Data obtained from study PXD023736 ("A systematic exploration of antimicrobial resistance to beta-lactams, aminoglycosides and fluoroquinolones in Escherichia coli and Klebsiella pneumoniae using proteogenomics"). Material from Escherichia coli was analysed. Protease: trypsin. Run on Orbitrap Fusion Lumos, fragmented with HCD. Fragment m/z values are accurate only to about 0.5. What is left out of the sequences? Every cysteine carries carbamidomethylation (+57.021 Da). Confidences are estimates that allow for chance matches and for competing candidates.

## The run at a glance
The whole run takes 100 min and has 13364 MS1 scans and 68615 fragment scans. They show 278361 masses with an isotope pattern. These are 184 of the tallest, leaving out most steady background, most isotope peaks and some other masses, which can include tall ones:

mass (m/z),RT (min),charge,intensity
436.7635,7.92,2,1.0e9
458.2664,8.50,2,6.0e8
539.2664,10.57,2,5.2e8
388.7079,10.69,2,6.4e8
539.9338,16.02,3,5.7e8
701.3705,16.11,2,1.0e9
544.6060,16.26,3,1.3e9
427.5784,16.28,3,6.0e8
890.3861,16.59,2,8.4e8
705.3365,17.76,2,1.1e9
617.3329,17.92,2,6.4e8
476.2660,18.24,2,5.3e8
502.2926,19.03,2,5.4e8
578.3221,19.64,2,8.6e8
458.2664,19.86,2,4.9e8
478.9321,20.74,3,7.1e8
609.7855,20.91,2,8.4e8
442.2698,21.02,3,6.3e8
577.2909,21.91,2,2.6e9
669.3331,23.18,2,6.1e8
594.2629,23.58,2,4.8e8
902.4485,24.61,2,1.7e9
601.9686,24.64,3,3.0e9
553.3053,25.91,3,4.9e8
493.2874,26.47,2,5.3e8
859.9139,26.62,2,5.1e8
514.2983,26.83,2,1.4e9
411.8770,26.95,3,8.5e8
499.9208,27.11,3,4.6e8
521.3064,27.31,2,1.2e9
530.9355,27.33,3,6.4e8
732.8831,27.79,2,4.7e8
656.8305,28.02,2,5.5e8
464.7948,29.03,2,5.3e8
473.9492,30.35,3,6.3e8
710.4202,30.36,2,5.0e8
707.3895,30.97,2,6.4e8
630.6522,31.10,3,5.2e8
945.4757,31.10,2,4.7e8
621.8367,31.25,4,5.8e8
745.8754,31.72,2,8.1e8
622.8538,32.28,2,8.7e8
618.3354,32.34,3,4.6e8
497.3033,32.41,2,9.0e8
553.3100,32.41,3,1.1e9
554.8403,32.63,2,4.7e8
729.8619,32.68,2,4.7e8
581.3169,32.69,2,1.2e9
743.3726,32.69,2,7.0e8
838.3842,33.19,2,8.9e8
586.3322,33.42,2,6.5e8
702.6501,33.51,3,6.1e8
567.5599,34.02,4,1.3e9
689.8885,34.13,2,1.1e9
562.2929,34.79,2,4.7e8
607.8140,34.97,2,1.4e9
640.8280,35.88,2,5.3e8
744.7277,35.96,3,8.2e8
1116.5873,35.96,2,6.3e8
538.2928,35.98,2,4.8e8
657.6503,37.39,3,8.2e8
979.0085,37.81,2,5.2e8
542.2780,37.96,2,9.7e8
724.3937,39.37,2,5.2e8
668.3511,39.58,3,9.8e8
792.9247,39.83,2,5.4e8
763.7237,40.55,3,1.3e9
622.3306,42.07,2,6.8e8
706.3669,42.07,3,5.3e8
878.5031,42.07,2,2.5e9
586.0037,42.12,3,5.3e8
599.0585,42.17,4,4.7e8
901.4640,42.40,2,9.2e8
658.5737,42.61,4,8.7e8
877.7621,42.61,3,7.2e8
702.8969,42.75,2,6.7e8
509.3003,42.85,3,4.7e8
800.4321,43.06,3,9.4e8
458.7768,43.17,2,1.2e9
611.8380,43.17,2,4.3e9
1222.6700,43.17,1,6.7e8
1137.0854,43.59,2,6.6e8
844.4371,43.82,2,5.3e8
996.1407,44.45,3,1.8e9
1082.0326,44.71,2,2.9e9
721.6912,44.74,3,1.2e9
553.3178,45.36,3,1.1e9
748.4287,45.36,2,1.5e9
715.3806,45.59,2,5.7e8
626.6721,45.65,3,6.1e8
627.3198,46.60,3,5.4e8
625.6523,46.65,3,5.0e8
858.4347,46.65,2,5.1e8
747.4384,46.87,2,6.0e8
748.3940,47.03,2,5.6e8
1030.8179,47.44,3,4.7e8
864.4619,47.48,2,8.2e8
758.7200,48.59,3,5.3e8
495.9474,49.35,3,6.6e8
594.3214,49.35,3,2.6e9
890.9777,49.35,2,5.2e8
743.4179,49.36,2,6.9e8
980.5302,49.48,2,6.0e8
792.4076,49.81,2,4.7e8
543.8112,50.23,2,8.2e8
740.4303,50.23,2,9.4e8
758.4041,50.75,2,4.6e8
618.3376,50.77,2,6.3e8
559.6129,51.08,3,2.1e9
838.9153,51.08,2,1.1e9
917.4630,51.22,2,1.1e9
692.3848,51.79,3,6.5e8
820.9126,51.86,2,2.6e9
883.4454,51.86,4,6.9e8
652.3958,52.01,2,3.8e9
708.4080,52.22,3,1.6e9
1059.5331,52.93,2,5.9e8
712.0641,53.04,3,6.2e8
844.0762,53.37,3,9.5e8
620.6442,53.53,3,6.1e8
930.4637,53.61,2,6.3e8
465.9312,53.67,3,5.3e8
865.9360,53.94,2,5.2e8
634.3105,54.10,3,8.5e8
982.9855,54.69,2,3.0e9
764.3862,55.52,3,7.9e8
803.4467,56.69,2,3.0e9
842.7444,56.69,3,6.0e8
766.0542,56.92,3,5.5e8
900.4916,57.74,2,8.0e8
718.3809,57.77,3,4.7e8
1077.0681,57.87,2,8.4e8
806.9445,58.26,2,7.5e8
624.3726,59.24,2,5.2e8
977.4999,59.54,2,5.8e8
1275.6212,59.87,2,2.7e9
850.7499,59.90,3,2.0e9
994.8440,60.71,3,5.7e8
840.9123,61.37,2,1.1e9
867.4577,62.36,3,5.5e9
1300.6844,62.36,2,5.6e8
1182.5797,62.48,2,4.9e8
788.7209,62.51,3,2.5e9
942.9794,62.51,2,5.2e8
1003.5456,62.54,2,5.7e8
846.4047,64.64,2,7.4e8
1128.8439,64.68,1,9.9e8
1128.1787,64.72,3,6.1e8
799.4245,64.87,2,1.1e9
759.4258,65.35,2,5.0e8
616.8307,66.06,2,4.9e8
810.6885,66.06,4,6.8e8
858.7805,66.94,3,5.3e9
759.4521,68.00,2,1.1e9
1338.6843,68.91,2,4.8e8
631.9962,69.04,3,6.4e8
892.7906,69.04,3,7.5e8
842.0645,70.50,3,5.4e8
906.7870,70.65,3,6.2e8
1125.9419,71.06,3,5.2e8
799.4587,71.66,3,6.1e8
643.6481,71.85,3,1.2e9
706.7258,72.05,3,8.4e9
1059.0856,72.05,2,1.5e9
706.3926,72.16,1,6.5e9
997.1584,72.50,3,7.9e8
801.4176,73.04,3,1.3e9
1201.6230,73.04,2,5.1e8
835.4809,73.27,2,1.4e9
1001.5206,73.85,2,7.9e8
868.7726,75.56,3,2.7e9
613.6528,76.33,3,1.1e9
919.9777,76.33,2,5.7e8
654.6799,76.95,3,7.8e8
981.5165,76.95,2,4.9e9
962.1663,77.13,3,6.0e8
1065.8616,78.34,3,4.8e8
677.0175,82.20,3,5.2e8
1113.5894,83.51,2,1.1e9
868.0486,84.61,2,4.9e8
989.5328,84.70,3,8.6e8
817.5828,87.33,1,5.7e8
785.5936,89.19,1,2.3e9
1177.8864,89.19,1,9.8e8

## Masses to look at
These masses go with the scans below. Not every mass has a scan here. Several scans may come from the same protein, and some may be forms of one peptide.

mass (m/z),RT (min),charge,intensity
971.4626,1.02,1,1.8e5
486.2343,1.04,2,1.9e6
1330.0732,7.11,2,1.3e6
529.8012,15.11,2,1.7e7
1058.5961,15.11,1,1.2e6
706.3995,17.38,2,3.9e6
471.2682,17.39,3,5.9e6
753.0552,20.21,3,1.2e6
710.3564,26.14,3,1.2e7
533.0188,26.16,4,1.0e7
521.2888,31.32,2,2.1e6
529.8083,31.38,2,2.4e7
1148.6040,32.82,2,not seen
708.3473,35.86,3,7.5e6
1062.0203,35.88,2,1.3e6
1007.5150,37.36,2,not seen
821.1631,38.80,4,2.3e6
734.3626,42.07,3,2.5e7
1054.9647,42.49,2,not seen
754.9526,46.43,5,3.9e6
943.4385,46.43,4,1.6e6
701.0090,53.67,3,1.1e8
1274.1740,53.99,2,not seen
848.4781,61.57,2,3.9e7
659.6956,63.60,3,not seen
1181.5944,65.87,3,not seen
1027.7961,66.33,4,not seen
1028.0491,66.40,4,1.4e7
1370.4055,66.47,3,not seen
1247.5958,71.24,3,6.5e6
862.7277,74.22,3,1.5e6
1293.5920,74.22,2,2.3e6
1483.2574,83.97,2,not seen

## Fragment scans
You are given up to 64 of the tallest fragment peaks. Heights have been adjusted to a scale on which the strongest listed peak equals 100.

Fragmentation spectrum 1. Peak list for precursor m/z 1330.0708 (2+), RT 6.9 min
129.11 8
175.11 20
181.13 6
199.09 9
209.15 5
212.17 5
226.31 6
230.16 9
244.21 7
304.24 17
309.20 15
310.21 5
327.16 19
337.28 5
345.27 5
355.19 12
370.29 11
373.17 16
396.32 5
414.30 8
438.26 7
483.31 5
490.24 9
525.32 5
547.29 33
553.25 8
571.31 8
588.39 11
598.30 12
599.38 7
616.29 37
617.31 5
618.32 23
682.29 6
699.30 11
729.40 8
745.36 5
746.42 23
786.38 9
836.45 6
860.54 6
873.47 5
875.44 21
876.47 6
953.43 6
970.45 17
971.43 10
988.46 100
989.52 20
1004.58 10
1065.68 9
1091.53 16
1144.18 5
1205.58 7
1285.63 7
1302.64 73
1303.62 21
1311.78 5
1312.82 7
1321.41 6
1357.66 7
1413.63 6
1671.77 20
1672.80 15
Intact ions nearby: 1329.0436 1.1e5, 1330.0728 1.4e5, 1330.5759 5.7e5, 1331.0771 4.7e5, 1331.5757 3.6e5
Peak assignments: 175.11 -> y(1) | 226.31 -> b(2)-H2O | 244.21 -> b(2) | 304.24 -> y(2) | 345.27 -> a(3) | 355.19 -> b(3)-H2O | 373.17 -> b(3) | 490.24 -> y(4) | 547.29 -> y(5) | 553.25 -> b(5)-H2O | 571.31 -> b(5) | 618.32 -> y(6) | 682.29 -> b(6)-NH3 | 699.30 -> b(6) | 729.40 -> y(7)-NH3 | 746.42 -> y(7) | 786.38 -> b(7) | 836.45 -> y(16)^2+ | 873.47 -> b(8) | 875.44 -> y(8) | 876.47 -> y(8) 13C | 970.45 -> b(9)-H2O | 988.46 -> b(9) | 989.52 -> b(9) 13C | 1004.58 -> y(9) | 1091.53 -> y(10) | 1144.18 -> y(22)^2+ | 1205.58 -> y(11) | 1285.63 -> y(12)-NH3 | 1302.64 -> y(12) | 1303.62 -> y(12) 13C | 1357.66 -> b(13) | 1413.63 -> y(13)-NH3 | 1671.77 -> y(16) | 1672.80 -> y(16) 13C
Proposed peptide: KDEPTQSSDPGSQPNSEEQAGGEER
ID confidence: 99%

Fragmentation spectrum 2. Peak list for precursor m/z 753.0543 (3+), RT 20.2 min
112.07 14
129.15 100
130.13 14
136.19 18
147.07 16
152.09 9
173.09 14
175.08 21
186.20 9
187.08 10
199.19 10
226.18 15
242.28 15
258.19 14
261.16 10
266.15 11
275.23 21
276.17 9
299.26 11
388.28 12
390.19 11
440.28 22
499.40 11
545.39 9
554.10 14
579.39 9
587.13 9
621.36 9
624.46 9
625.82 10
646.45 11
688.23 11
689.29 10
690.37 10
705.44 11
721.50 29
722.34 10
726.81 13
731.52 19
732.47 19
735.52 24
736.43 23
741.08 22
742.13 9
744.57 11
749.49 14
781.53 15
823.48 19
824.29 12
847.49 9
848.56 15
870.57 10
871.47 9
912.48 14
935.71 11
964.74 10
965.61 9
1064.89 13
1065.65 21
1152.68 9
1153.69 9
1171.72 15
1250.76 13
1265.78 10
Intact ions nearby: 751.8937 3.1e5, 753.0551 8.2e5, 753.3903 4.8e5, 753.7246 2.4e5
Peak assignments: 129.15 -> y(1)-H2O | 147.07 -> y(1) | 199.19 -> b(2)-NH3 | 258.19 -> y(2)-NH3 | 275.23 -> y(2) | 388.28 -> y(3) | 499.40 -> b(5) | 554.10 -> b(10)^2+ | 587.13 -> y(15)^3+ | 646.45 -> y(5) | 705.44 -> b(13)^2+ | 731.52 -> b(7)-H2O | 741.08 -> b(14)^2+ | 749.49 -> b(7) | 823.48 -> y(14)^2+ | 848.56 -> y(7) | 935.71 -> b(17)^2+ | 1265.78 -> y(11)
Proposed peptide: KSIGLIHQDNSTDAMEEIKK
ID confidence: 99%

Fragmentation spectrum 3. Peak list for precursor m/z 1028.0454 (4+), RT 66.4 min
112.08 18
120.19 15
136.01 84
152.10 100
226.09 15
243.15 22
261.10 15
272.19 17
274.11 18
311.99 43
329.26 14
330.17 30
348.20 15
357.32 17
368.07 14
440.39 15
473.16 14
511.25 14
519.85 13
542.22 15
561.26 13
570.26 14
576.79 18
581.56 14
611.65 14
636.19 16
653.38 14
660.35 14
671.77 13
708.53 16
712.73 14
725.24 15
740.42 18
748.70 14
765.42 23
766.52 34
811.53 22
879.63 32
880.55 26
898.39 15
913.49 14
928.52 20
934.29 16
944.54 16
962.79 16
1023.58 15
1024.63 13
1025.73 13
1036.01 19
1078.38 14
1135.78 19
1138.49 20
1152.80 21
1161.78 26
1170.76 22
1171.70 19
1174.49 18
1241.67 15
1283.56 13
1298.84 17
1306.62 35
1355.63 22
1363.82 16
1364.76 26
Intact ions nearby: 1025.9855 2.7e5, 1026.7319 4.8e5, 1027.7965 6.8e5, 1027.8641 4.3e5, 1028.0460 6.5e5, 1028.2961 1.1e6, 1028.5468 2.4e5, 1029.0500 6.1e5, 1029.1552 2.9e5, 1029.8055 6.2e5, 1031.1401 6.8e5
Peak assignments: 120.19 -> imm(F) | 136.01 -> imm(Y) | 226.09 -> b(2) | 329.26 -> y(3)-NH3 | 440.39 -> b(8)^2+ | 561.26 -> y(5) | 653.38 -> b(6) | 708.53 -> y(6) | 765.42 -> y(7) | 766.52 -> b(7) | 879.63 -> b(8) | 928.52 -> y(8) | 1170.76 -> b(11) | 1171.70 -> b(11) 13C | 1306.62 -> y(24)^2+
Proposed peptide: KPLANELLFGSLVDGGQVTVALDKEKN(deam)ELTYGFQSAQK
ID confidence: 40%
Other candidates: KPLANELLFGSLVDGGQVTVALDKEKNELTYGFQSAQK selected as M+1 30%; KPLANELLFGSLVDGGQ(deam)VTVALDKEKNELTYGFQSAQK 5%; other 25%

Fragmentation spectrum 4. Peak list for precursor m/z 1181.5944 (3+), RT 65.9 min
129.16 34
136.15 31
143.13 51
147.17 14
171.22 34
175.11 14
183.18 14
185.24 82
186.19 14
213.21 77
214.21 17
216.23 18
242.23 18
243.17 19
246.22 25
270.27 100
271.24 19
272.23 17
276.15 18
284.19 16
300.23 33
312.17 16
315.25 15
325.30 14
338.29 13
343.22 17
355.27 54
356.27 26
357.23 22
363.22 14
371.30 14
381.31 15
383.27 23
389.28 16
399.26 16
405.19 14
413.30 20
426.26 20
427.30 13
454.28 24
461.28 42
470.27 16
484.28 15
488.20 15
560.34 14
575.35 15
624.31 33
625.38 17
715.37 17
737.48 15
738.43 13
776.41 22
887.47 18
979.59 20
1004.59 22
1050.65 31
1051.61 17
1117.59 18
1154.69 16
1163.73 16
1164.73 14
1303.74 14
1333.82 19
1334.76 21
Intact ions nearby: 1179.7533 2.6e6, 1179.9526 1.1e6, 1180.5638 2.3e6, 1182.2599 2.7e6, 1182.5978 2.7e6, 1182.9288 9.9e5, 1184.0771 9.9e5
Peak assignments: 129.16 -> y(1)-H2O | 136.15 -> imm(Y) | 147.17 -> y(1) | 185.24 -> a(2) | 213.21 -> b(2) | 242.23 -> a(3) | 246.22 -> y(2) | 270.27 -> b(3) | 355.27 -> a(4) | 383.27 -> b(4) | 461.28 -> y(4) | 624.31 -> y(5) | 625.38 -> y(5) 13C | 737.48 -> y(6) | 979.59 -> y(8) | 1050.65 -> y(9) | 1051.61 -> y(9) 13C | 1163.73 -> y(10) | 1164.73 -> y(10) 13C | 1333.82 -> y(12)
Proposed peptide: VLGIETSCDETGIAIYDDEKGLLANQLYSQVK
ID confidence: 90%

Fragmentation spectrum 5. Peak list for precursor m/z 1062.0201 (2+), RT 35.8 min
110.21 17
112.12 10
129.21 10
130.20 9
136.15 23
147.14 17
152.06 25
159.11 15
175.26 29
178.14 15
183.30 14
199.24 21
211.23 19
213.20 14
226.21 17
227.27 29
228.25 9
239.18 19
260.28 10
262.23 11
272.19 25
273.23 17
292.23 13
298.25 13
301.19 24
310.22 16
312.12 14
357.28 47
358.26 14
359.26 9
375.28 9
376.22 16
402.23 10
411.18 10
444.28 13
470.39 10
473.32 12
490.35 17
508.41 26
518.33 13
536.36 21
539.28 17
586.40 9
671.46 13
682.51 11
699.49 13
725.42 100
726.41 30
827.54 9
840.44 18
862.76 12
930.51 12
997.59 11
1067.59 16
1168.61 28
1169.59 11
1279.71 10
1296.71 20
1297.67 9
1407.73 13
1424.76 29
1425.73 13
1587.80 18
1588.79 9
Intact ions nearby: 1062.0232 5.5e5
Peak assignments: 110.21 -> imm(H) | 136.15 -> imm(Y) | 159.11 -> imm(W) | 175.26 -> y(1) | 199.24 -> a(2) | 227.27 -> b(2) | 262.23 -> y(2) | 298.25 -> b(3) | 376.22 -> y(3) | 508.41 -> a(5) | 518.33 -> b(5)-H2O | 536.36 -> b(5) | 539.28 -> y(4) | 671.46 -> a(6) | 699.49 -> b(6) | 725.42 -> y(5) | 726.41 -> y(5) 13C | 827.54 -> b(7) | 840.44 -> y(6) | 1067.59 -> y(8) | 1168.61 -> y(9) | 1169.59 -> y(9) 13C | 1296.71 -> y(10) | 1297.67 -> y(10) 13C | 1407.73 -> y(11)-NH3 | 1424.76 -> y(11) | 1425.73 -> y(11) 13C | 1587.80 -> y(12) | 1588.79 -> y(12) 13C
Proposed peptide: LLATHYQQTNLDWYNSR
ID confidence: 99%

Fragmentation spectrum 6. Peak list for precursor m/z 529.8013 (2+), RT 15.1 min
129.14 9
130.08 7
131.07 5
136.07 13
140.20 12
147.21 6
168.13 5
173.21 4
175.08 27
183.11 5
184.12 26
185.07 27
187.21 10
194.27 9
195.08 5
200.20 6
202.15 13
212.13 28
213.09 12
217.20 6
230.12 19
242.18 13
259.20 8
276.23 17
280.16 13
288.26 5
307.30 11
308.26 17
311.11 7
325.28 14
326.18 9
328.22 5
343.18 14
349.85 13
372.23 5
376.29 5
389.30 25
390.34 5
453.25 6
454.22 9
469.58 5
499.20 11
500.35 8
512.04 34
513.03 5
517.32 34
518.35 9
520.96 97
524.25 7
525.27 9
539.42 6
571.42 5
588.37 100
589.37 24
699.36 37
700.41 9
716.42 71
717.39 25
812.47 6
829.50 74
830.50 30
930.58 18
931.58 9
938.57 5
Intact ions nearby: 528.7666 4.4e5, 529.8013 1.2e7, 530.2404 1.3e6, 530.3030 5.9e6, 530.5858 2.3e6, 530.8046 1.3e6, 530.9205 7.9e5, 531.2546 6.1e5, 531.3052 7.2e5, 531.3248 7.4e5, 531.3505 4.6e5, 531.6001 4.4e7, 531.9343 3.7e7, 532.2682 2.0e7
Peak assignments: 175.08 -> y(1) | 202.15 -> a(2) | 212.13 -> b(2)-H2O | 230.12 -> b(2) | 259.20 -> y(2)-NH3 or y(4)^2+ | 276.23 -> y(2) | 325.28 -> b(3)-H2O | 343.18 -> b(3) | 372.23 -> y(3)-NH3 | 389.30 -> y(3) | 390.34 -> y(3) 13C | 453.25 -> b(4)-H2O | 454.22 -> b(4)-NH3 | 517.32 -> y(4) | 518.35 -> y(4) 13C | 520.96 -> precursor-H2O^2+ | 524.25 -> b(5)-H2O | 525.27 -> b(5)-NH3 | 571.42 -> y(5)-NH3 | 588.37 -> y(5) | 589.37 -> y(5) 13C | 699.36 -> y(6)-NH3 | 700.41 -> y(6)-NH3 13C | 716.42 -> y(6) | 717.39 -> y(6) 13C | 812.47 -> y(7)-NH3 | 829.50 -> y(7) | 830.50 -> y(7) 13C | 930.58 -> y(8) | 931.58 -> y(8) 13C
Proposed peptide: QTLQAQLTR
ID confidence: 99%

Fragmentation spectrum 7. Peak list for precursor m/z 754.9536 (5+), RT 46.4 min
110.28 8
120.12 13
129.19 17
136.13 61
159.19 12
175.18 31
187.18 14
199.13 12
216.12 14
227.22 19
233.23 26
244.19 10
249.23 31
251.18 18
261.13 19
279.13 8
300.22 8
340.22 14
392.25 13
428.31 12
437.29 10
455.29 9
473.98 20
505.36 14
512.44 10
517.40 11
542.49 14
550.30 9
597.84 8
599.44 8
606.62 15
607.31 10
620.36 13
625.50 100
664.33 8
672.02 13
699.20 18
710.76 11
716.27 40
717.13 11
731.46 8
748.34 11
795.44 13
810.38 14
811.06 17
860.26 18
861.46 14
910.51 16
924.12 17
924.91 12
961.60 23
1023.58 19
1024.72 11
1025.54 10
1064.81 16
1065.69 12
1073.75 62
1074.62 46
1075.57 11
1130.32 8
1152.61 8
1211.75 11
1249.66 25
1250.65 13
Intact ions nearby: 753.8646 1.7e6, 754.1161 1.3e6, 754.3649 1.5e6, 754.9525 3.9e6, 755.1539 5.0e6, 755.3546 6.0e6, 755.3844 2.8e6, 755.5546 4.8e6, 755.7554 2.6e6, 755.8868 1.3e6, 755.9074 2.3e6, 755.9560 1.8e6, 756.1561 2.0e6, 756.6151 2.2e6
Peak assignments: 110.28 -> imm(H) | 136.13 -> imm(Y) | 175.18 -> y(1) | 249.23 -> a(2) | 505.36 -> y(4) | 542.49 -> y(9)^2+ | 620.36 -> y(5) or b(6) | 664.33 -> y(11)^2+ | 716.27 -> y(18)^3+ | 748.34 -> b(8) | 810.38 -> y(13)^2+ | 924.12 -> y(15)^2+ | 1073.75 -> y(18)^2+ | 1130.32 -> y(19)^2+ | 1211.75 -> y(20)^2+
Proposed peptide: YLSQAGAGLMELDYLPSDKVYEDEHPNDDSSRR
ID confidence: 98%

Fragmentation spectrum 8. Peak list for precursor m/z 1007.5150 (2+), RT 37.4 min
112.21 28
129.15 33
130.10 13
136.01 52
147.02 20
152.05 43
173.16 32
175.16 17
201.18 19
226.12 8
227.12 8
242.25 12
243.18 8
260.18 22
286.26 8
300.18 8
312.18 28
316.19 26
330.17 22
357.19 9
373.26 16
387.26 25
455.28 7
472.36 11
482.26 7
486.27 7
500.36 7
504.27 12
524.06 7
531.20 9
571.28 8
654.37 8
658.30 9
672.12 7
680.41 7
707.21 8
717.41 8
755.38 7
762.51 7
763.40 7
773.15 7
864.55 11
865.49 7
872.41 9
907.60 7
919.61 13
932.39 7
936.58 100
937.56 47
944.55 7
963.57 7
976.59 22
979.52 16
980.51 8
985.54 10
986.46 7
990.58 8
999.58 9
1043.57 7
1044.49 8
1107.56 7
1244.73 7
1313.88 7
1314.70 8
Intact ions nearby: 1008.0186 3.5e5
Peak assignments: 129.15 -> y(1)-H2O | 136.01 -> imm(Y) | 147.02 -> y(1) | 173.16 -> a(2) | 201.18 -> b(2) | 242.25 -> y(2)-H2O | 260.18 -> y(2) | 316.19 -> b(3) | 373.26 -> y(3) | 387.26 -> b(4) | 455.28 -> y(4)-NH3 | 472.36 -> y(4) | 482.26 -> b(5)-H2O | 500.36 -> b(5) | 654.37 -> b(7)-NH3 | 944.55 -> y(8) | 1107.56 -> y(9) | 1244.73 -> y(10)
Proposed peptide: TVDALGNVHYDDNQVILK
ID confidence: 99%

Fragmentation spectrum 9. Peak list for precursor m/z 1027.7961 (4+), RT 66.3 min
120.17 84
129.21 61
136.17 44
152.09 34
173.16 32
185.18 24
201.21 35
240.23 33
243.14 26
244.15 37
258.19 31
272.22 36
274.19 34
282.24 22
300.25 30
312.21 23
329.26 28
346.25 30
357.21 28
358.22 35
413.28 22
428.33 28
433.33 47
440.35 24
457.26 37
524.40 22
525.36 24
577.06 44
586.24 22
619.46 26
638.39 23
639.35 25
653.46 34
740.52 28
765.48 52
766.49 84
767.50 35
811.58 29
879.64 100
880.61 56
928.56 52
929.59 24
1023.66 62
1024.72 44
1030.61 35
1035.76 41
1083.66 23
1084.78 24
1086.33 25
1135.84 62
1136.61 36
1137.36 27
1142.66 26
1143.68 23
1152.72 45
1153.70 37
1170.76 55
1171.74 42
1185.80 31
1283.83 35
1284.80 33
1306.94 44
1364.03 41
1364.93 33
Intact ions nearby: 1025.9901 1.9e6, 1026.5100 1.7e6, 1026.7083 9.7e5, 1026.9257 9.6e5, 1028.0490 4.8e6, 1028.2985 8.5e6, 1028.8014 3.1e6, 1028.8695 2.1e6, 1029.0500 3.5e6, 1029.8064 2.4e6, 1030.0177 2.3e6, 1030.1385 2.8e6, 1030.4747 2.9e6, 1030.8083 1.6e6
Peak assignments: 120.17 -> imm(F) | 129.21 -> y(1)-H2O | 136.17 -> imm(Y) | 329.26 -> y(3)-NH3 | 346.25 -> y(3) | 433.33 -> y(4) | 440.35 -> b(8)^2+ | 524.40 -> b(5) | 586.24 -> b(11)^2+ | 653.46 -> b(6) | 740.52 -> b(14)-H2O^2+ | 765.48 -> y(7) | 766.49 -> b(7) | 767.50 -> b(7) 13C | 879.64 -> b(8) | 880.61 -> b(8) 13C | 928.56 -> y(8) | 929.59 -> y(8) 13C | 1023.66 -> precursor-H2O^4+ | 1035.76 -> y(18)^2+ | 1083.66 -> b(10) | 1135.84 -> y(20)^2+ | 1142.66 -> y(10) | 1143.68 -> y(10) 13C | 1152.72 -> b(11)-H2O or y(32)^3+ | 1170.76 -> b(11) | 1171.74 -> b(11) 13C | 1283.83 -> b(12) | 1284.80 -> b(12) 13C | 1364.03 -> y(25)^2+
Proposed peptide: KPLANELLFGSLVDGGQVTVALDKEKNELTYGFQSAQK
ID confidence: 90%

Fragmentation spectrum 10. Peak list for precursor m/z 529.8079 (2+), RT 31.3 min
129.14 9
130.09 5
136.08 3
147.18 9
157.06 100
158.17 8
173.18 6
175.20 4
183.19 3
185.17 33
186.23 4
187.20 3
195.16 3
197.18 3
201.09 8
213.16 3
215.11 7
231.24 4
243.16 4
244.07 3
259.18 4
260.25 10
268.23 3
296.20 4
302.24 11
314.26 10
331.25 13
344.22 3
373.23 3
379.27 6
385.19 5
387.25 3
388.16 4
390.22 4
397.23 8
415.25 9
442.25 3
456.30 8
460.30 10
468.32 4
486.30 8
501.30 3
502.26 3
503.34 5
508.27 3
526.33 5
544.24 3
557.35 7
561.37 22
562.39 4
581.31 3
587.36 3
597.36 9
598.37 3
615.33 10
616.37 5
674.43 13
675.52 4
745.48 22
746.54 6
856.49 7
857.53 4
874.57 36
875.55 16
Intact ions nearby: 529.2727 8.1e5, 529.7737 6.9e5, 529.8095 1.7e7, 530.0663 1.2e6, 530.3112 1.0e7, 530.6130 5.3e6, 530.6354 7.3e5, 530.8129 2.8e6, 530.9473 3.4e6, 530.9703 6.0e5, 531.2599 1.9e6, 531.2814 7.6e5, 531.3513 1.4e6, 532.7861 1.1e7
Peak assignments: 129.14 -> y(1)-H2O | 147.18 -> y(1) | 157.06 -> a(2) | 185.17 -> b(2) | 243.16 -> y(2)-NH3 | 260.25 -> y(2) | 296.20 -> b(3)-H2O | 314.26 -> b(3) or y(3)-NH3 | 331.25 -> y(3) | 373.23 -> y(7)^2+ | 385.19 -> b(4) | 460.30 -> y(4) | 561.37 -> y(5) | 562.39 -> y(5) 13C | 581.31 -> b(6)-H2O | 674.43 -> y(6) | 675.52 -> y(6) 13C | 745.48 -> y(7) | 746.54 -> y(7) 13C | 856.49 -> y(8)-H2O | 874.57 -> y(8) | 875.55 -> y(8) 13C
Proposed peptide: AIEALTEAIK
ID confidence: 99%

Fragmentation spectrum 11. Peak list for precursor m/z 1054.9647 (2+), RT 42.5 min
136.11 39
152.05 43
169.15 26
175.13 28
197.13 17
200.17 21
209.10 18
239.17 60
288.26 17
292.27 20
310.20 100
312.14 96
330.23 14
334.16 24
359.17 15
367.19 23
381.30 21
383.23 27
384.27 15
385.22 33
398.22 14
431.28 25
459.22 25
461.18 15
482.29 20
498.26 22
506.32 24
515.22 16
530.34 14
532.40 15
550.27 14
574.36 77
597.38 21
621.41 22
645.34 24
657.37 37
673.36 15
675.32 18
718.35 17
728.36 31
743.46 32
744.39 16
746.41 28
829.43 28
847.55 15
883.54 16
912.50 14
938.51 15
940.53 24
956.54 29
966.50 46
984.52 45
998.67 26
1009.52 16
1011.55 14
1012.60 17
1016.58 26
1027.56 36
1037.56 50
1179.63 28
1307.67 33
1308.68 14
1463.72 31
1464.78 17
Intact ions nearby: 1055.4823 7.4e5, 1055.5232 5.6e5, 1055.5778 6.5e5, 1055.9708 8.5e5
Peak assignments: 136.11 -> imm(Y) | 175.13 -> y(1) | 200.17 -> b(2) | 288.26 -> y(2) | 385.22 -> b(4)-NH3 | 515.22 -> b(5)-H2O | 675.32 -> a(7) | 912.50 -> b(9)-H2O or y(7)-NH3 | 1016.58 -> y(8) | 1179.63 -> y(9) | 1307.67 -> y(10) | 1308.68 -> y(10) 13C | 1463.72 -> y(12) | 1464.78 -> y(12) 13C
Proposed peptide: QADSMLGVQYSSCCYAIR
ID confidence: 90%

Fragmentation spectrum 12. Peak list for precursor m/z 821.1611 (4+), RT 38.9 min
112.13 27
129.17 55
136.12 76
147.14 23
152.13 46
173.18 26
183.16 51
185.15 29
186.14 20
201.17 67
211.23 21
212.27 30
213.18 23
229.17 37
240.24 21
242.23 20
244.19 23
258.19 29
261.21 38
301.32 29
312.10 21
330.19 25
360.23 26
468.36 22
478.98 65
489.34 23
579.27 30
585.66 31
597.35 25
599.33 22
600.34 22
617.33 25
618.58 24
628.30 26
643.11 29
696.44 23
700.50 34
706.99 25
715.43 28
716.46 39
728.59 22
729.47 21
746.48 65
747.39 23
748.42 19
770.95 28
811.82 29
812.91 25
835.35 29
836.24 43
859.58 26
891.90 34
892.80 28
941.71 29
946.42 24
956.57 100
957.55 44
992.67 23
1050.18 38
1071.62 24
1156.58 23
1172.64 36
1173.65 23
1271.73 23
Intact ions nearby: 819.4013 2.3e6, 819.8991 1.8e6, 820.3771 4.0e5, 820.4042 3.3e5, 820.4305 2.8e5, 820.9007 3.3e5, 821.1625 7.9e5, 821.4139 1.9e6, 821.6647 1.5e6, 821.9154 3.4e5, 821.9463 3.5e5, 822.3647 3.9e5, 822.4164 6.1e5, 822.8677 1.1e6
Peak assignments: 129.17 -> y(1)-H2O | 136.12 -> imm(Y) | 147.14 -> y(1) | 201.17 -> a(2) | 211.23 -> b(2)-H2O | 229.17 -> b(2) | 244.19 -> y(2)-NH3 | 261.21 -> y(2) | 360.23 -> y(3) | 478.98 -> y(8)^2+ | 489.34 -> y(4) | 599.33 -> y(5)-H2O | 600.34 -> y(5)-NH3 | 617.33 -> y(5) | 746.48 -> y(6) | 747.39 -> y(6) 13C | 859.58 -> y(7) | 956.57 -> y(8) | 957.55 -> y(8) 13C | 1071.62 -> y(9) | 1156.58 -> b(10)-H2O | 1172.64 -> y(10) | 1173.65 -> y(10) 13C | 1271.73 -> y(11)
Proposed peptide: IDPNGENDRYPLQKQEIVTDPLEQEVNK
ID confidence: 90%

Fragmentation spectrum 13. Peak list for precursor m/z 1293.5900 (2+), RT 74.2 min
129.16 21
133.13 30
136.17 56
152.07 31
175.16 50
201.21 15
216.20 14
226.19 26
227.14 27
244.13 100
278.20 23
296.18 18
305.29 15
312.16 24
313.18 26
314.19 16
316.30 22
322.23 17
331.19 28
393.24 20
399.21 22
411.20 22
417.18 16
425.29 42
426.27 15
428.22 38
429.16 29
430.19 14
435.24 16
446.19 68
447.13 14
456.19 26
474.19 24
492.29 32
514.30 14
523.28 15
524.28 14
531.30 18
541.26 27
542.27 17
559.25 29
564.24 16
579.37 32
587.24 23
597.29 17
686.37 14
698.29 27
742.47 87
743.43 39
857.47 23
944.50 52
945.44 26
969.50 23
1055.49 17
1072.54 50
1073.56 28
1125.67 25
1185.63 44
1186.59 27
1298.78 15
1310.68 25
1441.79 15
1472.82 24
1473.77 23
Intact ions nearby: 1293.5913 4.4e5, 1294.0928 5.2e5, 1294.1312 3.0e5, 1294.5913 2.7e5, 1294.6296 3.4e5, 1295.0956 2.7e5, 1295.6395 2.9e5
Peak assignments: 136.17 -> imm(Y) | 175.16 -> y(1) | 216.20 -> a(2) | 226.19 -> b(2)-H2O | 227.14 -> b(2)-NH3 | 244.13 -> b(2) | 305.29 -> y(2)-NH3 | 313.18 -> b(3)-H2O | 322.23 -> y(2) | 331.19 -> b(3) | 428.22 -> b(4)-H2O | 435.24 -> y(3) | 446.19 -> b(4) | 447.13 -> b(4) 13C | 492.29 -> y(4) | 531.30 -> a(5) | 541.26 -> b(5)-H2O | 559.25 -> b(5) | 579.37 -> y(5) | 742.47 -> y(6) | 743.43 -> y(6) 13C | 857.47 -> y(7) | 944.50 -> y(8) | 945.44 -> y(8) 13C | 1055.49 -> y(9)-NH3 | 1072.54 -> y(9) | 1073.56 -> y(9) 13C | 1185.63 -> y(10) | 1186.59 -> y(10) 13C | 1298.78 -> y(11) | 1472.82 -> y(13) | 1473.77 -> y(13) 13C
Proposed peptide: DQSDIYNYDSSLLQSDYSGLFR
ID confidence: 99%

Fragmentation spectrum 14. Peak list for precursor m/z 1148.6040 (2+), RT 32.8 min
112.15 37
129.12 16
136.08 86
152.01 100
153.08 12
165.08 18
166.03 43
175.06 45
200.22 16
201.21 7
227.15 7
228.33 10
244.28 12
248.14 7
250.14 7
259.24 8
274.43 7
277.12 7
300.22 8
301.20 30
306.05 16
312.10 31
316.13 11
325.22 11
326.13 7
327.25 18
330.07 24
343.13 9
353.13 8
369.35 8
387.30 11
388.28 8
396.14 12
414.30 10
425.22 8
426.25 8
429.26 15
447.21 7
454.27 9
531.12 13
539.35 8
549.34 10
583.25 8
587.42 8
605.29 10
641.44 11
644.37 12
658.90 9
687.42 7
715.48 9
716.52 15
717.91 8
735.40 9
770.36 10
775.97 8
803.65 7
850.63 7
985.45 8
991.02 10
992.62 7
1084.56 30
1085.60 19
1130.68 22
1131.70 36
Compared with scan 8, this peptide measures about 282.18 Da heavier. Shared peaks include scan 8's b(3) and b(4). Moved by the same mass: scan 8's y(1) to 429.26 (y(4) here).
Peak assignments: 129.12 -> y(1)-H2O | 136.08 -> imm(Y) | 227.15 -> y(2)-NH3 | 244.28 -> y(2) | 301.20 -> y(3) | 316.13 -> b(3) | 387.30 -> b(4) | 429.26 -> y(4) | 539.35 -> b(6)-H2O | 770.36 -> b(8) | 991.02 -> y(18)^2+
Proposed peptide: TVDALGNVHYDDNQVILKGPK
ID confidence: 90%

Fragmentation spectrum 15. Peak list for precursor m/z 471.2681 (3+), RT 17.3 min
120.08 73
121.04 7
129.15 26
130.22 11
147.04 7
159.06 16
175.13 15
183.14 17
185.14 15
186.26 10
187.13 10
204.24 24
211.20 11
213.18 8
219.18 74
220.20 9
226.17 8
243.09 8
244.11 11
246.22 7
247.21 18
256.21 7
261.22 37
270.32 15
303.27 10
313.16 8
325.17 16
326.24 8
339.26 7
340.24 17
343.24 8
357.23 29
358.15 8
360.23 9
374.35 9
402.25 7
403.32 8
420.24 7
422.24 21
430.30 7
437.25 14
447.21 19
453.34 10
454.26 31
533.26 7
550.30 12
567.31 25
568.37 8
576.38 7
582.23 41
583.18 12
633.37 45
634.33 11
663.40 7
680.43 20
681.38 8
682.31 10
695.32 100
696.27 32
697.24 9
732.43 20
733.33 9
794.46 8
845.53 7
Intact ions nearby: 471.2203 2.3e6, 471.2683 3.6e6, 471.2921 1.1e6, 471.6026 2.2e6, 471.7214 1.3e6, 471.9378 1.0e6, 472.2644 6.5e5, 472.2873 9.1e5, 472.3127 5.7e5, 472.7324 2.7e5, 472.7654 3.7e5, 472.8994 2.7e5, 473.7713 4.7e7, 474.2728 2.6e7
Peak assignments: 129.15 -> y(1)-H2O | 147.04 -> y(1) | 204.24 -> y(2) | 226.17 -> b(2)-NH3 | 243.09 -> b(2) | 303.27 -> y(3) | 339.26 -> b(3)-H2O | 340.24 -> b(3)-NH3 | 343.24 -> y(4)-NH3 | 357.23 -> b(3) | 358.15 -> b(3) 13C | 360.23 -> y(4) | 430.30 -> y(5)-NH3 | 437.25 -> b(4)-NH3 | 447.21 -> y(5) | 454.26 -> b(4) | 550.30 -> b(5)-NH3 | 567.31 -> b(5) | 568.37 -> b(5) 13C | 633.37 -> y(7) or b(13)^2+ | 663.40 -> b(6)-NH3 | 680.43 -> b(6) | 681.38 -> b(6) 13C | 732.43 -> y(8) | 733.33 -> y(8) 13C | 845.53 -> y(9)
Proposed peptide: KNNPLLVGESGVGK
ID confidence: 99%

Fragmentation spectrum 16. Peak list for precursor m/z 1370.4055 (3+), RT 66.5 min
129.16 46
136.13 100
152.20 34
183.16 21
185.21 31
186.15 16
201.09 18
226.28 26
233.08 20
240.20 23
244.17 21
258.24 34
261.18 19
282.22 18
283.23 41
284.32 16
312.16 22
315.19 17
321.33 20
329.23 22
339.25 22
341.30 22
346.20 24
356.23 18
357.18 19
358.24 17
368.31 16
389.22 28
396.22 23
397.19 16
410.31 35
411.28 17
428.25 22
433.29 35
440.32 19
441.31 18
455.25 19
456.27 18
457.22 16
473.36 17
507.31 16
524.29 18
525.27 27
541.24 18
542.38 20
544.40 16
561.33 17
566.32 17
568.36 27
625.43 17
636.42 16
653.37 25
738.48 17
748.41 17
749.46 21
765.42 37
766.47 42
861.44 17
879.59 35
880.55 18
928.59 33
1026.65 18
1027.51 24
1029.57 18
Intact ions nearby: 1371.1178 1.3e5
Peak assignments: 129.16 -> y(1)-H2O | 136.13 -> imm(Y) | 226.28 -> b(2) | 329.23 -> y(3)-NH3 | 339.25 -> b(3) | 346.20 -> y(3) | 410.31 -> b(4) | 433.29 -> y(4) | 440.32 -> b(8)^2+ | 507.31 -> b(5)-NH3 | 524.29 -> b(5) | 542.38 -> b(10)^2+ | 561.33 -> y(5) | 625.43 -> a(6) | 636.42 -> y(11)^2+ or b(6)-NH3 | 653.37 -> b(6) | 738.48 -> a(7) | 748.41 -> y(7)-NH3 or b(7)-H2O | 749.46 -> b(7)-NH3 or b(14)^2+ | 765.42 -> y(7) | 766.47 -> b(7) | 879.59 -> b(8) | 880.55 -> b(8) 13C | 928.59 -> y(8) | 1026.65 -> b(9) | 1029.57 -> y(9)
Proposed peptide: KPLANELLFGSLVDGGQVTVALDKEKNELTYGFQSAQK selected as M+1
ID confidence: 80%
Other candidates: KPLANELLFGSLVDGGQVTVALDKEKN(deam)ELTYGFQSAQK 10%

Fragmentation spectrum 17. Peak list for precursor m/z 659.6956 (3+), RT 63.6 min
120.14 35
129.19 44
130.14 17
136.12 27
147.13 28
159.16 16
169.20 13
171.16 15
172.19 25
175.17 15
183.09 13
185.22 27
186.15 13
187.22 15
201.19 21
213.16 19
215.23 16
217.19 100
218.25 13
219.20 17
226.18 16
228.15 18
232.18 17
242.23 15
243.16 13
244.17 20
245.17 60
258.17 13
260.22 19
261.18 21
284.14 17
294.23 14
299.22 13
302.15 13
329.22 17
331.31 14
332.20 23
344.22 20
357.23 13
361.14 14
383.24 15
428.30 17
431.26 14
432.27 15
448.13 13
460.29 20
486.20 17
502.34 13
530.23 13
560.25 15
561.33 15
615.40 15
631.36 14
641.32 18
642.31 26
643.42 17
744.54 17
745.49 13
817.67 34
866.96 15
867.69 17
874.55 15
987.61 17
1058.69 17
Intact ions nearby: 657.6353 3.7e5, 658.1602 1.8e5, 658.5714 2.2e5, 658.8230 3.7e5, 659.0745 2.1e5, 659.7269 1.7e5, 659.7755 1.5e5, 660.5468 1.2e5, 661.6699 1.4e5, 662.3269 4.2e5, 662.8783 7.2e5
Against scan 10, this peptide measures about 918.46 Da heavier. Recurring here: that scan's y(1), y(2), y(3), y(4), y(5), y(7) and y(8).
Peak assignments: 120.14 -> imm(F) | 129.19 -> y(1)-H2O | 147.13 -> y(1) | 217.19 -> a(2) | 242.23 -> y(2)-H2O | 245.17 -> b(2) | 260.22 -> y(2) | 331.31 -> y(3) | 344.22 -> b(3) | 460.29 -> y(4) | 530.23 -> b(5)-H2O or y(10)^2+ | 561.33 -> y(5) | 745.49 -> y(7) | 817.67 -> y(15)^2+ | 866.96 -> y(16)^2+ | 874.55 -> y(8) | 987.61 -> y(9) | 1058.69 -> y(10)
Proposed peptide: MLVFGQDKAIEALTEAIK
ID confidence: 99%

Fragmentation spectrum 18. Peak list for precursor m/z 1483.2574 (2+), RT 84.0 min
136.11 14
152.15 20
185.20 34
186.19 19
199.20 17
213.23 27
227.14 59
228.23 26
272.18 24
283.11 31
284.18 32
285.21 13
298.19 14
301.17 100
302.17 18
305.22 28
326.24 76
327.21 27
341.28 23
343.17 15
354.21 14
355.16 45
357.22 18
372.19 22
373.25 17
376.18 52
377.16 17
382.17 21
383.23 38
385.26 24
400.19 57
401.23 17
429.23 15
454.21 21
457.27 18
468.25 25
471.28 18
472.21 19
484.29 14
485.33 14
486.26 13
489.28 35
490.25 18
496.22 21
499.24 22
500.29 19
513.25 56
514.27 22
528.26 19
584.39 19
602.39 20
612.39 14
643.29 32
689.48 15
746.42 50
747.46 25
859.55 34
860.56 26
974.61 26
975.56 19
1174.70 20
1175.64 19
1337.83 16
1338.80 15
Peak assignments: 136.11 -> imm(Y) | 185.20 -> a(2) | 213.23 -> b(2) | 305.22 -> y(3) | 341.28 -> b(3) | 376.18 -> y(4) | 377.16 -> y(4) 13C | 471.28 -> y(5)-H2O | 472.21 -> y(5)-NH3 | 489.28 -> y(5) | 496.22 -> b(5)-NH3 | 513.25 -> b(5) | 514.27 -> b(5) 13C | 584.39 -> a(6) or y(6)-H2O | 602.39 -> y(6) | 612.39 -> b(6) | 689.48 -> y(7) | 746.42 -> y(8) | 747.46 -> y(8) 13C | 859.55 -> y(9) | 974.61 -> y(10) | 975.56 -> y(10) 13C | 1174.70 -> y(12) | 1337.83 -> y(13) | 1338.80 -> y(13) 13C
Proposed peptide: IVQGDVPEVMADCTIYSLDIGSLLAGTK
ID confidence: 90%

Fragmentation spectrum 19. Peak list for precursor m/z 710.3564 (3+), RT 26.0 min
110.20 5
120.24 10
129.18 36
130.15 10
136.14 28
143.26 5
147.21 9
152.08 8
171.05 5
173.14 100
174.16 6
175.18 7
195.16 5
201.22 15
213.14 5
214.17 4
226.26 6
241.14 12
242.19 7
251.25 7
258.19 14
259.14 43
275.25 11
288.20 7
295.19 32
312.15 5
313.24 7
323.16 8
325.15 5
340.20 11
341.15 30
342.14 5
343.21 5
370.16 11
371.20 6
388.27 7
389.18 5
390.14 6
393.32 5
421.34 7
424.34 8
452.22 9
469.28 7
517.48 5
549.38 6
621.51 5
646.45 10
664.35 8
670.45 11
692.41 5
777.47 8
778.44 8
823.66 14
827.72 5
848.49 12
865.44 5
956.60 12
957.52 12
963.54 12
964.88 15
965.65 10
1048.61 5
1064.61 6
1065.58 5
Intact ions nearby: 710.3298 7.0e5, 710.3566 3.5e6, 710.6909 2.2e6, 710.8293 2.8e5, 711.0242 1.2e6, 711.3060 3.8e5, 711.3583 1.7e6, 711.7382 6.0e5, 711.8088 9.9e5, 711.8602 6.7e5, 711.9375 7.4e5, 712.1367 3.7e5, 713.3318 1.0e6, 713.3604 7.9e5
Compared with scan 2, this peptide measures about 128.09 Da lighter. Recurring here: scan 2's y(1), y(2), y(3), y(5), y(7) and y(14)^2+. Moved by the same mass: that scan's b(7) to 621.51 (b(6) here).
Peak assignments: 110.20 -> imm(H) | 129.18 -> y(1)-H2O | 147.21 -> y(1) | 173.14 -> a(2) | 201.22 -> b(2) | 241.14 -> b(3)-NH3 | 258.19 -> b(3) | 259.14 -> y(4)^2+ | 275.25 -> y(2) | 388.27 -> y(3) | 517.48 -> y(4) | 621.51 -> b(6) | 646.45 -> y(5) | 777.47 -> y(6) | 823.66 -> y(14)^2+ | 848.49 -> y(7) | 963.54 -> y(8) | 964.88 -> y(17)^2+ | 1048.61 -> b(10)-NH3 | 1064.61 -> y(9)
Proposed peptide: SIGLIHQDNSTDAMEEIKK
ID confidence: 99%

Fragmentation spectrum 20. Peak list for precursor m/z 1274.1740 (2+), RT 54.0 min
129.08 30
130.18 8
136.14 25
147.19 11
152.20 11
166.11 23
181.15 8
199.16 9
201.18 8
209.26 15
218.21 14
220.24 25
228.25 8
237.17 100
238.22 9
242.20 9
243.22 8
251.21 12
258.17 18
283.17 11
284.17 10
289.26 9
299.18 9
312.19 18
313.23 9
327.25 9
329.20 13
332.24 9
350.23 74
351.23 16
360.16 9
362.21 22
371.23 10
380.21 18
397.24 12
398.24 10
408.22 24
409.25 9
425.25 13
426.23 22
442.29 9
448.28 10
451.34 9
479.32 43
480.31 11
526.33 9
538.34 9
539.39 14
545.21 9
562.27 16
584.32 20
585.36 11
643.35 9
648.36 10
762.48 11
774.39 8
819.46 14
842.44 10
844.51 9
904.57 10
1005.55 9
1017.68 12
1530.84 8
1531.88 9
Peak assignments: 129.08 -> y(1)-H2O | 147.19 -> y(1) | 201.18 -> y(2)-NH3 | 209.26 -> a(2) | 218.21 -> y(2) | 237.17 -> b(2) | 329.20 -> y(3)-H2O | 332.24 -> b(3)-H2O | 350.23 -> b(3) | 351.23 -> b(3) 13C | 448.28 -> y(4) | 451.34 -> a(4) | 479.32 -> b(4) | 480.31 -> b(4) 13C | 545.21 -> y(5)-NH3 | 562.27 -> y(5) | 762.48 -> y(7) | 819.46 -> y(8) | 904.57 -> b(8) | 1005.55 -> y(9) | 1017.68 -> b(9) | 1530.84 -> y(14) | 1531.88 -> y(14) 13C
Proposed peptide: VHLEPTINLPLSNNWGSINTEAK
ID confidence: 90%

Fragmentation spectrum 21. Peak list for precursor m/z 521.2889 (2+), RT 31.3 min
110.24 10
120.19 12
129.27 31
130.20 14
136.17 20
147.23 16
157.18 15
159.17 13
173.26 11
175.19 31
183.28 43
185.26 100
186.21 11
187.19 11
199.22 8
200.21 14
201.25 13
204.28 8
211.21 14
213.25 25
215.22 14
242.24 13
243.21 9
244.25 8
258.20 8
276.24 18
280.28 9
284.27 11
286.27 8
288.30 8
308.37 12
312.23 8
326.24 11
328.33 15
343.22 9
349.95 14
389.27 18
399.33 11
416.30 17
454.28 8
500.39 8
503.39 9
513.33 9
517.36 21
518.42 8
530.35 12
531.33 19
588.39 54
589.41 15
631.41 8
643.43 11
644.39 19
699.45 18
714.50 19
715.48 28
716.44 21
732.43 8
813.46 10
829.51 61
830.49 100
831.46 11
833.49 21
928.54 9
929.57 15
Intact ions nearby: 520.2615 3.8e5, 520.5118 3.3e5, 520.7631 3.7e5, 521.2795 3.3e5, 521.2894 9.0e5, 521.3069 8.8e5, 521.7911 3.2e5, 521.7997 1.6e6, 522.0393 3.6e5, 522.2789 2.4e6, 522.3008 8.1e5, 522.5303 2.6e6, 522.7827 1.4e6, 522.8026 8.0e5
Compared with scan 6, this peptide measures about 17.02 Da lighter. Recurring here: scan 6's y(1), y(2), y(3), y(4), y(5), y(6) and y(7). Moved by the same mass: that scan's b(2) to 213.25, b(3) to 326.24.
Peak assignments: 157.18 -> y(1)-H2O | 175.19 -> y(1) | 185.26 -> a(2) | 213.25 -> b(2) | 258.20 -> y(2)-H2O | 276.24 -> y(2) | 326.24 -> b(3) | 389.27 -> y(3) | 454.28 -> b(4) | 500.39 -> y(4)-NH3 | 517.36 -> y(4) | 518.42 -> y(4) 13C | 588.39 -> y(5) | 589.41 -> y(5) 13C | 699.45 -> y(6)-NH3 | 716.44 -> y(6) | 829.51 -> y(7)
Proposed peptide: (pyro)-QTLQAQLTR
ID confidence: 99%

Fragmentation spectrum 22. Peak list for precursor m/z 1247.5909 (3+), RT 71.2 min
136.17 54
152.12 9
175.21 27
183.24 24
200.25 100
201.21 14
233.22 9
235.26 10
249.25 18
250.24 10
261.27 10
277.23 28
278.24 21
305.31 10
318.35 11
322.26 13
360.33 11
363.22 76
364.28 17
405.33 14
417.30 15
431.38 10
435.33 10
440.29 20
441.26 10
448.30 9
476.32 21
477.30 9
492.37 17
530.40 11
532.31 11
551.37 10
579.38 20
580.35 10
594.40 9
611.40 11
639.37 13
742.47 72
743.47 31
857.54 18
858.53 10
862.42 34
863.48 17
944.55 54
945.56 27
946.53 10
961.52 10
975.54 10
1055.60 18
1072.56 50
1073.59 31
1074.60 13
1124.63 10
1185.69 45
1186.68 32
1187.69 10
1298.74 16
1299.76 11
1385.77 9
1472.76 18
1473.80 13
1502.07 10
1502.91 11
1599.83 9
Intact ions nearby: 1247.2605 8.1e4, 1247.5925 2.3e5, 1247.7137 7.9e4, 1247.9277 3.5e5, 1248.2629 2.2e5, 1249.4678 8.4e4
Peak assignments: 136.17 -> imm(Y) | 175.21 -> y(1) | 183.24 -> b(2)-NH3 | 200.25 -> b(2) | 305.31 -> y(2)-NH3 | 322.26 -> y(2) | 363.22 -> b(3) | 364.28 -> b(3) 13C | 417.30 -> y(3)-H2O | 435.33 -> y(3) | 448.30 -> a(4) | 476.32 -> b(4) | 477.30 -> b(4) 13C | 492.37 -> y(4) | 579.38 -> y(5) | 611.40 -> a(5) | 639.37 -> b(5) | 742.47 -> y(6) | 743.47 -> y(6) 13C | 857.54 -> y(7) | 858.53 -> y(7) 13C | 944.55 -> y(8) | 945.56 -> y(8) 13C | 1055.60 -> y(9)-NH3 | 1072.56 -> y(9) | 1073.59 -> y(9) 13C | 1185.69 -> y(10) | 1186.68 -> y(10) 13C | 1298.74 -> y(11) | 1299.76 -> y(11) 13C | 1385.77 -> y(12) | 1472.76 -> y(13) | 1473.80 -> y(13) 13C | 1502.07 -> y(25)^2+ | 1599.83 -> b(13)
Proposed peptide: AQYLYVPYRDQSDIYNYDSSLLQSDYSGLFR selected as M+1
ID confidence: 75%
Other candidates: AQYLYVPYRDQSDIYN(deam)YDSSLLQSDYSGLFR 10%; other 15%

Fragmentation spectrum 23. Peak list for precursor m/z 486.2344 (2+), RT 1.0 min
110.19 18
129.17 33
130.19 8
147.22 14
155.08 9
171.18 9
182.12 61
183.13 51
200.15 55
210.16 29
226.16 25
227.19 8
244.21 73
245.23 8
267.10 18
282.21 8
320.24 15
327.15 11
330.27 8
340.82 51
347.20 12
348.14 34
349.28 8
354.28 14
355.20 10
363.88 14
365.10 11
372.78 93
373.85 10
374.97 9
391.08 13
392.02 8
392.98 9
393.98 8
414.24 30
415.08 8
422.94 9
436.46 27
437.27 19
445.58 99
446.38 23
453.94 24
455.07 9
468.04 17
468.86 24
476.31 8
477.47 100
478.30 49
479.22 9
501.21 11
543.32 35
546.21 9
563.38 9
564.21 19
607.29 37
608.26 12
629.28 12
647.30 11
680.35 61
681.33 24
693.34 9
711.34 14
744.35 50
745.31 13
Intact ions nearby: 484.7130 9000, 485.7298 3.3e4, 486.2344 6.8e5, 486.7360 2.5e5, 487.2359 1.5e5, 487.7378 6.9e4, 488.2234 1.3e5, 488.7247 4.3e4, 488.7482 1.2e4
Peak assignments: 110.19 -> imm(H) | 129.17 -> y(1)-H2O | 147.22 -> y(1) | 200.15 -> a(2) | 210.16 -> b(2)-H2O | 226.16 -> y(2)-H2O | 244.21 -> y(2) | 347.20 -> b(3)-H2O | 348.14 -> b(3)-NH3 | 372.78 -> y(6)^2+ | 391.08 -> y(3) | 476.31 -> b(4)-H2O | 477.47 -> precursor-H2O^2+ | 478.30 -> y(4) | 479.22 -> y(4) 13C | 563.38 -> b(5)-H2O | 564.21 -> b(5)-NH3 | 607.29 -> y(5) | 608.26 -> y(5) 13C | 711.34 -> b(6)-NH3 | 744.35 -> y(6) | 745.31 -> y(6) 13C
Proposed peptide: QVHESM(ox)PK
ID confidence: 99%

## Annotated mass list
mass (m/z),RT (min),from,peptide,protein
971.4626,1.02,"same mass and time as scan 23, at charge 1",QVHESM(ox)PK,ubiK
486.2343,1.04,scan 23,QVHESM(ox)PK,ubiK
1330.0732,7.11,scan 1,KDEPTQSSDPGSQPNSEEQAGGEER,clpA
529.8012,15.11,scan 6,QTLQAQLTR,ubiK
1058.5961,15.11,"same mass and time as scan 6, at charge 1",QTLQAQLTR,ubiK
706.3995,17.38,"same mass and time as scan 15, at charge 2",KNNPLLVGESGVGK,clpA
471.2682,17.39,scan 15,KNNPLLVGESGVGK,clpA
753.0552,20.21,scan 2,KSIGLIHQDNSTDAMEEIKK,clpA
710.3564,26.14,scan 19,SIGLIHQDNSTDAMEEIKK,clpA
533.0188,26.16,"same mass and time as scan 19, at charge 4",SIGLIHQDNSTDAMEEIKK,clpA
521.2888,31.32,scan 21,(pyro)-QTLQAQLTR,ubiK
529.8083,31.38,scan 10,AIEALTEAIK,clpA
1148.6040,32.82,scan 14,TVDALGNVHYDDNQVILKGPK,lptD
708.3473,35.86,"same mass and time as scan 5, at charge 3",LLATHYQQTNLDWYNSR,lptD
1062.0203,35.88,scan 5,LLATHYQQTNLDWYNSR,lptD
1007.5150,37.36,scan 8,TVDALGNVHYDDNQVILK,lptD
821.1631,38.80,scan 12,IDPNGENDRYPLQKQEIVTDPLEQEVNK,nuoB
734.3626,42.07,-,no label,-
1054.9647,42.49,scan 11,QADSMLGVQYSSCCYAIR,lptD
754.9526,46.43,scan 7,YLSQAGAGLMELDYLPSDKVYEDEHPNDDSSRR,lptD
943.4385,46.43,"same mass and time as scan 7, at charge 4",YLSQAGAGLMELDYLPSDKVYEDEHPNDDSSRR,lptD
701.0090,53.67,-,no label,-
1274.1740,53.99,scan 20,VHLEPTINLPLSNNWGSINTEAK,lptD
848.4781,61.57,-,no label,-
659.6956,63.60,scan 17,MLVFGQDKAIEALTEAIK,clpA
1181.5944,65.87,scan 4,VLGIETSCDETGIAIYDDEKGLLANQLYSQVK,tsaD
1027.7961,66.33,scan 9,KPLANELLFGSLVDGGQVTVALDKEKNELTYGFQSAQK,clpA
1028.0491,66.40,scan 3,KPLANELLFGSLVDGGQVTVALDKEKN(deam)ELTYGFQSAQK (only a guess),"clpA, if the peptide is right"
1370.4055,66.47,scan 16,KPLANELLFGSLVDGGQVTVALDKEKNELTYGFQSAQK selected as M+1 (uncertain),clpA
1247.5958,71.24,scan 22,AQYLYVPYRDQSDIYNYDSSLLQSDYSGLFR selected as M+1 (modification uncertain),lptD
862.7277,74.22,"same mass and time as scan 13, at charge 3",DQSDIYNYDSSLLQSDYSGLFR,lptD
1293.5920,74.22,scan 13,DQSDIYNYDSSLLQSDYSGLFR,lptD
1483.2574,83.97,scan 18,IVQGDVPEVMADCTIYSLDIGSLLAGTK,clpA

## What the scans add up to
- Scans 1, 2, 9, 10, 15, 16, 17, 18 and 19: 8 peptides of ATP-dependent Clp protease ATP-binding subunit ClpA (clpA, P0ABI1). These scans cover residues 144-168, 207-220, 231-258, 458-475, 615-634 and 714-751 of its 758 residues. Scan 3 may belong here too.
- Scans 5, 7, 8, 11, 13, 14, 20 and 22: 8 peptides of LPS-assembly protein LptD (lptD, P31554). These scans cover residues 103-123, 278-310, 430-469, 512-542 and 712-729 of its 784 residues.
- Scans 6, 21 and 23: 2 peptides of Ubiquinone biosynthesis accessory factor UbiK (ubiK, Q46868). These scans cover residues 13-20 and 35-43 of its 96 residues.